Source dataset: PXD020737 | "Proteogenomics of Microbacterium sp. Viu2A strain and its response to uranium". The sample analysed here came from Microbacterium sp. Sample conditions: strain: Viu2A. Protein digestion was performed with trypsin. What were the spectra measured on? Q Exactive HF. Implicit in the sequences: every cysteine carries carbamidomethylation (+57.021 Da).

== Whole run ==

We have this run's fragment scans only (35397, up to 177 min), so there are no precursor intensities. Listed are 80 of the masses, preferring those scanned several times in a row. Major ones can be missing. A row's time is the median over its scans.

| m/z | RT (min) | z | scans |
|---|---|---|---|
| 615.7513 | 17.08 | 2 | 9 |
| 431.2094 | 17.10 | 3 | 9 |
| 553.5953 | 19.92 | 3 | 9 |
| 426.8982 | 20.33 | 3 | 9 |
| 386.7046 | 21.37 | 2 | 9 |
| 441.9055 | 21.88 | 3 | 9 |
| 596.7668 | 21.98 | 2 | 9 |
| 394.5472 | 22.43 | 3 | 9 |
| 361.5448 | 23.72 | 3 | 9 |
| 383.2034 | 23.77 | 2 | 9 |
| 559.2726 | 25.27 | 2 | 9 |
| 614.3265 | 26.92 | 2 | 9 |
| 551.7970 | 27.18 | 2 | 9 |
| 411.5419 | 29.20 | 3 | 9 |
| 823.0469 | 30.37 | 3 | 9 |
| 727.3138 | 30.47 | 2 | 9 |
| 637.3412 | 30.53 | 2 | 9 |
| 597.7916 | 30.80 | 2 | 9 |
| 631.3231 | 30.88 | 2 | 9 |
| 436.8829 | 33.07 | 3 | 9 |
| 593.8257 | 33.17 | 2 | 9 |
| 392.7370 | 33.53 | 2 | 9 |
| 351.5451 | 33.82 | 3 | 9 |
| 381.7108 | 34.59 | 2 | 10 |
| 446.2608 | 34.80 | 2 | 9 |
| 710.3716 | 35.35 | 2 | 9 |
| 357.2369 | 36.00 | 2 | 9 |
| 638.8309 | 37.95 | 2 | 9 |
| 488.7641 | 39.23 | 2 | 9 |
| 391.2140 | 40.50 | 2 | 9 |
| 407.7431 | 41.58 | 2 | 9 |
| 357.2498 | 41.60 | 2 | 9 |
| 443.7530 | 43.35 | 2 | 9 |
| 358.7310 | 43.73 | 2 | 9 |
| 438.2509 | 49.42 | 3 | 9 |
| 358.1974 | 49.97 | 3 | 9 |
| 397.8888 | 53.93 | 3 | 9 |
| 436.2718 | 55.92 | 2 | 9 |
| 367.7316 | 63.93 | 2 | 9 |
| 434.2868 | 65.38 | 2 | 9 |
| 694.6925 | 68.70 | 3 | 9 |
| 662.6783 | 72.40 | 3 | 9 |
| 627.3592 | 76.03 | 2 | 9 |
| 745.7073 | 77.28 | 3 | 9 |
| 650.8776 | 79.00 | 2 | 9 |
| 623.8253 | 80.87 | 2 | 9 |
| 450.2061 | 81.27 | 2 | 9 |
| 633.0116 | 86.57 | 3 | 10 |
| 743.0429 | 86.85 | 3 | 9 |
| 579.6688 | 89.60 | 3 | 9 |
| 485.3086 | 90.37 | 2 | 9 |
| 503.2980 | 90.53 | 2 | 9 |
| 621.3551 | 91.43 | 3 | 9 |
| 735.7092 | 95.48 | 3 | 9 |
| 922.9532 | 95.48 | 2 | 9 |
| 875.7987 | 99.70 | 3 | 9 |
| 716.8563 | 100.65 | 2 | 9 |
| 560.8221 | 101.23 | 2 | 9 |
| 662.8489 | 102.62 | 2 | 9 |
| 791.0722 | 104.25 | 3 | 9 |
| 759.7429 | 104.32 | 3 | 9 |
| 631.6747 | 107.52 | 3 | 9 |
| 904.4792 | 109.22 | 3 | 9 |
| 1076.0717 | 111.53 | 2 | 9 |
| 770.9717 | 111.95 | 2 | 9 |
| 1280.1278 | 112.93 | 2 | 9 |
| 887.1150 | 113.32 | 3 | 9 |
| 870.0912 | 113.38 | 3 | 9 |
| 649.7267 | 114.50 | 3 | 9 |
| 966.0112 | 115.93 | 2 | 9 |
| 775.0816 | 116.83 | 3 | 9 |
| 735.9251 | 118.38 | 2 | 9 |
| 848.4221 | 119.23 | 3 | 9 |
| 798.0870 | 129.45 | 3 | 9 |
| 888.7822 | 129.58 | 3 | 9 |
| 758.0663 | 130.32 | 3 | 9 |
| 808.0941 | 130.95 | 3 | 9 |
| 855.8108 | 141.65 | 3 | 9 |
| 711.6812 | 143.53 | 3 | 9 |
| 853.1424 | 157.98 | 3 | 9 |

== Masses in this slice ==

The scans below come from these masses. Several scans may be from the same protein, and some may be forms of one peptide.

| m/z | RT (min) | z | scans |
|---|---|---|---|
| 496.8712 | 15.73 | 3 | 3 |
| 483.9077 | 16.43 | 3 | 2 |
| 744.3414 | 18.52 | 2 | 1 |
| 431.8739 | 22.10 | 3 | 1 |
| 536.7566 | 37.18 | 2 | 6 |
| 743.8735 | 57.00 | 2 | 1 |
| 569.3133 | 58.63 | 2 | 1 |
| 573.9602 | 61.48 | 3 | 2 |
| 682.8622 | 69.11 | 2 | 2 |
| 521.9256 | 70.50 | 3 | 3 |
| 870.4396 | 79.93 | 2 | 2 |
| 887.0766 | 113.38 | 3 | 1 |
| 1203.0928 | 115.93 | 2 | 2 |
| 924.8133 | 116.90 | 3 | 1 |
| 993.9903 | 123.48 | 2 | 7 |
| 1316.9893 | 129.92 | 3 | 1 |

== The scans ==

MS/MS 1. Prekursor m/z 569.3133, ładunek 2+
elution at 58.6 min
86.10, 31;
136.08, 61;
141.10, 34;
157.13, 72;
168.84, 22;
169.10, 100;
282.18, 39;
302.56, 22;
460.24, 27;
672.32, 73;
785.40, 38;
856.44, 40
Best hit: ALPALPDSPEK
Chance of being right: 0.75
Next best: APLALPDSPEK (confidence 0.15)
Two adjacent residues could be the other way round.
Protein: Fucose isomerase (PWF71_15920, A0AAJ5VAQ9, Microbacterium maritypicum), if the peptide is right
Peak assignments (top candidate):
- 86.10: immonium L/I
- 141.10: int. PA-28
- 157.13: a2
- 169.10: int. PA
- 282.18: b3
- 460.24: y4
- 672.32: y6
- 785.40: y7
- 856.44: y8

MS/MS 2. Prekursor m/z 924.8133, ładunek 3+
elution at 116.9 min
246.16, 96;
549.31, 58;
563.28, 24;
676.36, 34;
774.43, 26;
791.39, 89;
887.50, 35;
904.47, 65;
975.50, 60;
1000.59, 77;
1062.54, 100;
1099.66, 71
Best hit: AIVHQPQILVFDDSFSALDLTTDAR
Chance of being right: 0.99
Protein: ABC transporter ATP-binding protein (PWF71_15410, A0AAJ5VAH2, Microbacterium maritypicum)
Peak assignments:
- 246.16: y2
- 549.31: b5
- 563.28: y5
- 676.36: y6
- 774.43: b7
- 791.39: y7
- 887.50: b8
- 904.47: y8
- 975.50: y9
- 1000.59: b9
- 1062.54: y10
- 1099.66: b10

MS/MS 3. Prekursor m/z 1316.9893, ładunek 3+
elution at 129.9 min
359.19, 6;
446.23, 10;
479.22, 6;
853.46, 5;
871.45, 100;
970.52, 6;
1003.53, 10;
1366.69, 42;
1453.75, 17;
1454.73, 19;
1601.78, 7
Best hit: VGTFTLNRNPQNFFAEIEQAAFSPGNQVPGTGISPDK
Chance of being right: 0.60
Next best: anything else (confidence 0.40)
Protein: Catalase (NMQ05_17620, A0ACD4B5A3, Microbacterium maritypicum), if the peptide is right
Peak assignments:
- 359.19: y3
- 446.23: y4
- 853.46: y9-18
- 871.45: y9
- 970.52: y10
- 1003.53: b9
- 1366.69: y14
- 1453.75: y15

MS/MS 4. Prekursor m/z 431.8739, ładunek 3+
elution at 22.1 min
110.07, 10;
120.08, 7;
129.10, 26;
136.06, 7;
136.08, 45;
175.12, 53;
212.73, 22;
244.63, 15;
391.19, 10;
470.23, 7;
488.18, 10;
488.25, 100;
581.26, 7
Best hit: QDGKDYVPTDR
Chance of being right: 0.90
Protein: Putative carbon starvation protein (MLI01_15980, A0A4Y4BA33, Microbacterium maritypicum)
Peak assignments:
- 136.08: immonium Y
- 175.12: y1
- 244.63: y4(2+)
- 391.19: y3
- 470.23: y4-18
- 488.25: y4

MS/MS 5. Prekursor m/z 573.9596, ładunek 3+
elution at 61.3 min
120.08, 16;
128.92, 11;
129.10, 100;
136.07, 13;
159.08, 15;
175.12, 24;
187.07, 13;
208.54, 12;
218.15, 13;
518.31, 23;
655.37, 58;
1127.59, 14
Best hit: DAMKFPDFIHSQKR
Chance of being right: 0.90
Protein: Catalase (NMQ05_17620, A0ACD4B5A3, Microbacterium maritypicum)
Peak assignments:
- 120.08: immonium F
- 159.08: a2
- 175.12: y1
- 187.07: b2
- 518.31: y4
- 655.37: y5
- 1127.59: y9

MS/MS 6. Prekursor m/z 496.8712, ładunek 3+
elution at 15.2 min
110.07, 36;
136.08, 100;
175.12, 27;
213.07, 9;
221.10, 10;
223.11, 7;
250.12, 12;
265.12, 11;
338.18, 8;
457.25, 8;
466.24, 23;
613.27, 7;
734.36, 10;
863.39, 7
Best hit: NYM[Oxidation]HEGQM[Oxidation]QYR
Chance of being right: 0.90
Protein: Catalase (NMQ05_17620, A0ACD4B5A3, Microbacterium maritypicum)
Peak assignments:
- 110.07: immonium H
- 136.08: immonium Y
- 175.12: y1
- 250.12: a2
- 338.18: y2
- 466.24: y3
- 613.27: y4
- 734.36: y6-64

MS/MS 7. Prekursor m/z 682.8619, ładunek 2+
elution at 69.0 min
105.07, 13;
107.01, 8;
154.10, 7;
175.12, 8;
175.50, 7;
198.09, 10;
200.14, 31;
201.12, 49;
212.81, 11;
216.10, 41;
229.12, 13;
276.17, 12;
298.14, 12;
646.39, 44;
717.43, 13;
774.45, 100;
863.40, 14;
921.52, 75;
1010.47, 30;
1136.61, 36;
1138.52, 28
Best hit: EVSQFGAGSLITR
Chance of being right: 0.99
Protein: ABC transporter ATP-binding protein (PWF71_15410, A0AAJ5VAH2, Microbacterium maritypicum)
Peak assignments:
- 175.12: y1
- 198.09: int. SQ-18
- 201.12: a2
- 216.10: int. SQ
- 229.12: b2
- 276.17: y2
- 298.14: b3-18
- 646.39: y6
- 717.43: y7
- 774.45: y8
- 921.52: y9
- 1136.61: y11

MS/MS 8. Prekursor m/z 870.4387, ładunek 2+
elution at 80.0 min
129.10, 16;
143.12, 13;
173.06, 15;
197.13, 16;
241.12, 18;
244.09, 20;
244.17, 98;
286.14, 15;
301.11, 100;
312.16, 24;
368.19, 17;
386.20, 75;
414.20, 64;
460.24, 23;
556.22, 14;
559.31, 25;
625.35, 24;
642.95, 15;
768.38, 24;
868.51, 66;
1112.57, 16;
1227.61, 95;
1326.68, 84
Best hit: DGAGLVDDEPVIVTDPK
Chance of being right: 0.99
Protein: Putative carbon starvation protein (MLI01_15980, A0A4Y4BA33, Microbacterium maritypicum)
Peak assignments:
- 129.10: y1-18
- 173.06: b2
- 197.13: int. PV
- 244.09: b3
- 244.17: y2
- 301.11: b4
- 386.20: a5
- 414.20: b5
- 460.24: y4
- 559.31: y5
- 625.35: int. PVIVTD
- 868.51: y8
- 1227.61: y11
- 1326.68: y12

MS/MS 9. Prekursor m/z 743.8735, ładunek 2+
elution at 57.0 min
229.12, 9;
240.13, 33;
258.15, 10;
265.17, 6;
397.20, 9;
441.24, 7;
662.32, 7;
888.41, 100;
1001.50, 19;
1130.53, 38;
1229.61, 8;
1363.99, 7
Best hit: ASVVELPEEETQR
Chance of being right: 0.90
Protein: Fucose isomerase (PWF71_15920, A0AAJ5VAQ9, Microbacterium maritypicum)
Peak assignments:
- 229.12: int. VE
- 240.13: b3-18
- 258.15: b3
- 662.32: y5
- 888.41: y7
- 1001.50: y8
- 1130.53: y9
- 1229.61: y10

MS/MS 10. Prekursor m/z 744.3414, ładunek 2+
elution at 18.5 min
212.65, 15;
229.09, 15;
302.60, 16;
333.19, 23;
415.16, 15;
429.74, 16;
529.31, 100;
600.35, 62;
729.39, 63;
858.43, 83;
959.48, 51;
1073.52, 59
Best hit: NGGGENTEEAPVASR
Chance of being right: 0.99
Protein: Putative carbon starvation protein (MLI01_15980, A0A4Y4BA33, Microbacterium maritypicum)
Peak assignments:
- 229.09: b3
- 333.19: y3
- 415.16: b5
- 529.31: y5
- 600.35: y6
- 729.39: y7
- 858.43: y8
- 959.48: y9
- 1073.52: y10

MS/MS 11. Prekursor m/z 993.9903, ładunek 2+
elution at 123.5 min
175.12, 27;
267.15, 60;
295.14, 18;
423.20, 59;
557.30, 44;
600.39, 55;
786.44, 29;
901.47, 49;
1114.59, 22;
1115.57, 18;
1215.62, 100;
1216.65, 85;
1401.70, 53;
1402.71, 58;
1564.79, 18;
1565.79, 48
Best hit: FFQYWTNVDADLGAALR
Chance of being right: 0.99
Protein: Catalase (NMQ05_17620, A0ACD4B5A3, Microbacterium maritypicum)
Peak assignments:
- 175.12: y1
- 267.15: a2
- 295.14: b2
- 423.20: b3
- 600.39: y6
- 786.44: y8
- 901.47: y9
- 1114.59: y11
- 1215.62: y12
- 1401.70: y13
- 1402.71: y13 iso1
- 1564.79: y14

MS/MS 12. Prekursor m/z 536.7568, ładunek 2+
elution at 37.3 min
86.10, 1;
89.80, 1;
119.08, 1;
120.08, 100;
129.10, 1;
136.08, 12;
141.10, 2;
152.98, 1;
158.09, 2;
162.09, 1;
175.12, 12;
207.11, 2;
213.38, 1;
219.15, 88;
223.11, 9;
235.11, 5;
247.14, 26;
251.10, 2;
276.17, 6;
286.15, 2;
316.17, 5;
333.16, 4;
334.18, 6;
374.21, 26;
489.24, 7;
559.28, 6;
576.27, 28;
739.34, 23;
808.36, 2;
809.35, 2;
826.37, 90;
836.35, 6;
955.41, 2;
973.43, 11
Best hit: VFSYSDAQR
Chance of being right: 0.99
Protein: Catalase (NMQ05_17620, A0ACD4B5A3, Microbacterium maritypicum)
Peak assignments:
- 120.08: immonium F
- 136.08: immonium Y
- 158.09: y1-17
- 175.12: y1
- 207.11: int. FS-28
- 219.15: a2
- 223.11: int. SY-28
- 235.11: int. FS
- 247.14: b2
- 251.10: int. SY
- 286.15: y2-17
- 316.17: b3-18
- 334.18: b3
- 374.21: y3
- 489.24: y4
- 576.27: y5
- 739.34: y6
- 808.36: y7-18
- 809.35: y7-17
- 826.37: y7
- 973.43: y8

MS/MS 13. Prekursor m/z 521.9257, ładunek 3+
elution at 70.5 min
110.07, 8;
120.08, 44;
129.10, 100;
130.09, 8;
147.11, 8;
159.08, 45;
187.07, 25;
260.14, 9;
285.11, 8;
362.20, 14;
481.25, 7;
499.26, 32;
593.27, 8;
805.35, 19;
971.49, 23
Relative to scan 5, the neutral mass is about 156.10 Da lighter. The peaks in common include scan 5's b2. Shifted by that mass: that scan's y4 to 362.20 (y3 here), y5 to 499.26 (y4 here), y9 to 971.49 (y8 here).
Best hit: DAMKFPDFIHSQK
Chance of being right: 0.99
Protein: Catalase (NMQ05_17620, A0ACD4B5A3, Microbacterium maritypicum)
Peak assignments:
- 110.07: immonium H
- 120.08: immonium F
- 129.10: y1-18
- 130.09: y1-17
- 147.11: y1
- 159.08: a2
- 187.07: b2
- 260.14: int. MK
- 362.20: y3
- 481.25: y4-18
- 499.26: y4
- 593.27: b5
- 805.35: b7
- 971.49: y8

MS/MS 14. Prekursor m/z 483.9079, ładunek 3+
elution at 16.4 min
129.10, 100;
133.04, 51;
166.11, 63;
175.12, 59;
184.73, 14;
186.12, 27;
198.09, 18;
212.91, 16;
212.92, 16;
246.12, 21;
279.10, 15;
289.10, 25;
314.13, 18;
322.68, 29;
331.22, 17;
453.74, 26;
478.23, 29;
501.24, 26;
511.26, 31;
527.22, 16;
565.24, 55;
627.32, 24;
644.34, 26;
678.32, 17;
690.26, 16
Relative to scan 4, the neutral mass is about 156.10 Da heavier. Shared peaks include scan 4's y1. Shifted by that mass, divided by the ion's charge: scan 4's y4 to 644.34 (y5 here), y4(2+) to 322.68 (y5(2+) here).
Best hit: QDGKDYVPTDRR
Chance of being right: 0.90
Protein: Putative carbon starvation protein (MLI01_15980, A0A4Y4BA33, Microbacterium maritypicum)
Peak assignments:
- 166.11: y2(2+)
- 175.12: y1
- 186.12: int. GK
- 279.10: int. DY
- 314.13: int. PTD
- 322.68: y5(2+)
- 331.22: y2
- 453.74: y7(2+)
- 478.23: precursor-17(3+)
- 511.26: y8(2+)
- 627.32: y5-17
- 644.34: y5

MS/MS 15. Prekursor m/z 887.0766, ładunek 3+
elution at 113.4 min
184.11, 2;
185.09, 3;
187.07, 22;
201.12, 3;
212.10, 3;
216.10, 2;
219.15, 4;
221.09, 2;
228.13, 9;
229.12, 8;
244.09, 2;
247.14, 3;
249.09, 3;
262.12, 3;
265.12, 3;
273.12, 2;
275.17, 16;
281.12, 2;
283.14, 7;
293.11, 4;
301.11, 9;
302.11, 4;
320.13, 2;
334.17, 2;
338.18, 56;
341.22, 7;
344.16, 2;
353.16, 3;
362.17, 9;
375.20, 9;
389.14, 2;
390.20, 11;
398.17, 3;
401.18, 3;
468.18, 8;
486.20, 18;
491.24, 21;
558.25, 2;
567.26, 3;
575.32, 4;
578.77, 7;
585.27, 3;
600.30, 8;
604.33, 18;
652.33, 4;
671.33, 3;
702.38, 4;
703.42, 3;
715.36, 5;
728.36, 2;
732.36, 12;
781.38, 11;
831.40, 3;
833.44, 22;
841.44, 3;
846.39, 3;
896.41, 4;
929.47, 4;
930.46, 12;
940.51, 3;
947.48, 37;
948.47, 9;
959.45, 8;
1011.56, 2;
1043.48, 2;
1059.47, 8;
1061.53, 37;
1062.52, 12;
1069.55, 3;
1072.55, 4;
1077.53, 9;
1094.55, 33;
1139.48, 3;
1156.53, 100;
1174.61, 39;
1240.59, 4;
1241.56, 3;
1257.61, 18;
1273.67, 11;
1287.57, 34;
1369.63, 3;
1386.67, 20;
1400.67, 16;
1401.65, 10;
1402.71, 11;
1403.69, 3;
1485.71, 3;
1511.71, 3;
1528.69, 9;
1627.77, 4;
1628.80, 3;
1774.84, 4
Best hit: GENPSWDVFVQIMPYDEAKDYR
Chance of being right: 0.99
Protein: Catalase (NMQ05_17620, A0ACD4B5A3, Microbacterium maritypicum)
Peak assignments:
- 187.07: b2
- 273.12: a3
- 301.11: b3
- 338.18: y2
- 341.22: int. VQI
- 362.17: int. DVF
- 375.20: int. FVQ
- 398.17: b4
- 401.18: int. WDV
- 468.18: b5-17
- 486.20: int. PSWD
- 578.77: y9(2+)
- 585.27: int. PSWDV
- 652.33: y5
- 781.38: y6
- 896.41: y7
- 1059.47: y8
- 1156.53: y9
- 1241.56: b11-18
- 1287.57: y10
- 1627.77: y13
- 1774.84: y14
Likely interfering peptide: YGIGLAKGDDALVEYFNTQLTDGAK, charge 3, m/z 887.11; its peaks: b2 221.09, y3 275.17, b3 334.17, y4 390.20, y5 491.24, b6 575.32, y6 604.33, b7 703.42, y8 833.44, y9 947.48, b11 1061.53, y10 1094.55, b12 1174.61, y11 1257.61, b13 1273.67, y13 1485.71

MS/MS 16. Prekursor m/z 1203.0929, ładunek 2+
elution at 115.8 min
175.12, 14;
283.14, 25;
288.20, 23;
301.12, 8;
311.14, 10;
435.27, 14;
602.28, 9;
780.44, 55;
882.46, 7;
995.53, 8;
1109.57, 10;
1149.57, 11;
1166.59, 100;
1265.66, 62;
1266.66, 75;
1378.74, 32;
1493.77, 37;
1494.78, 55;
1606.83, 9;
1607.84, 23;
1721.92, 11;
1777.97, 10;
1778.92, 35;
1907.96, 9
Best hit: FYSTEGNLDIVGNNTPTFFLR
Chance of being right: 0.99
Protein: Catalase (NMQ05_17620, A0ACD4B5A3, Microbacterium maritypicum)
Peak assignments:
- 175.12: y1
- 283.14: a2
- 288.20: y2
- 301.12: int. EGN
- 311.14: b2
- 435.27: y3
- 780.44: y6
- 995.53: y8
- 1109.57: y9
- 1149.57: y10-17
- 1166.59: y10
- 1265.66: y11
- 1266.66: y11 iso1
- 1378.74: y12
- 1493.77: y13
- 1494.78: y13 iso1

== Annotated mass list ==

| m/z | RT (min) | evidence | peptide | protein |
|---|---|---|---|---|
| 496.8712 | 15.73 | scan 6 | NYM[Oxidation]HEGQM[Oxidation]QYR | Catalase (A0ACD4B5A3) |
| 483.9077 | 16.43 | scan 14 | QDGKDYVPTDRR | Putative carbon starvation protein (A0A4Y4BA33) |
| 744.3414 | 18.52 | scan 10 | NGGGENTEEAPVASR | Putative carbon starvation protein (A0A4Y4BA33) |
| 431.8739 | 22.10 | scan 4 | QDGKDYVPTDR | Putative carbon starvation protein (A0A4Y4BA33) |
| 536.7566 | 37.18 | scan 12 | VFSYSDAQR | Catalase (A0ACD4B5A3) |
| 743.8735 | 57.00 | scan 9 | ASVVELPEEETQR | Fucose isomerase (A0AAJ5VAQ9) |
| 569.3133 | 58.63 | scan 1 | ALPALPDSPEK (uncertain) | Fucose isomerase (A0AAJ5VAQ9), if the peptide is right |
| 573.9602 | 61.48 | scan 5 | DAMKFPDFIHSQKR | Catalase (A0ACD4B5A3) |
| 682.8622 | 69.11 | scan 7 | EVSQFGAGSLITR | ABC transporter ATP-binding protein (A0AAJ5VAH2) |
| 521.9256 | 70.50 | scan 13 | DAMKFPDFIHSQK | Catalase (A0ACD4B5A3) |
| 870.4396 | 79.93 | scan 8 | DGAGLVDDEPVIVTDPK | Putative carbon starvation protein (A0A4Y4BA33) |
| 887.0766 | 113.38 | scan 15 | GENPSWDVFVQIMPYDEAKDYR | Catalase (A0ACD4B5A3) |
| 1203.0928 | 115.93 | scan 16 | FYSTEGNLDIVGNNTPTFFLR | Catalase (A0ACD4B5A3) |
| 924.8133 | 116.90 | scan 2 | AIVHQPQILVFDDSFSALDLTTDAR | ABC transporter ATP-binding protein (A0AAJ5VAH2) |
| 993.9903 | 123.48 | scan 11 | FFQYWTNVDADLGAALR | Catalase (A0ACD4B5A3) |
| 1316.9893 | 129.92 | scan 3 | VGTFTLNRNPQNFFAEIEQAAFSPGNQVPGTGISPDK (uncertain) | Catalase (A0ACD4B5A3), if the peptide is right |

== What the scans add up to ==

- Scans 2 and 7: 2 peptides of ABC transporter ATP-binding protein (PWF71_15410, A0AAJ5VAH2, Microbacterium maritypicum). These scans cover residues 105-117 and 485-509 of its 575 residues.
- Scans 4, 8, 10 and 14: 4 peptides of Putative carbon starvation protein (MLI01_15980, A0A4Y4BA33, Microbacterium maritypicum). These scans cover residues 60-76, 166-177 and 764-778 of its 811 residues.
- Scans 5, 6, 11, 12, 13, 15 and 16: 7 peptides of Catalase (NMQ05_17620, A0ACD4B5A3, Microbacterium maritypicum). These scans cover residues 114-148, 250-271, 333-341, 363-373 and 464-480 of its 483 residues. Scan 3 may belong here too.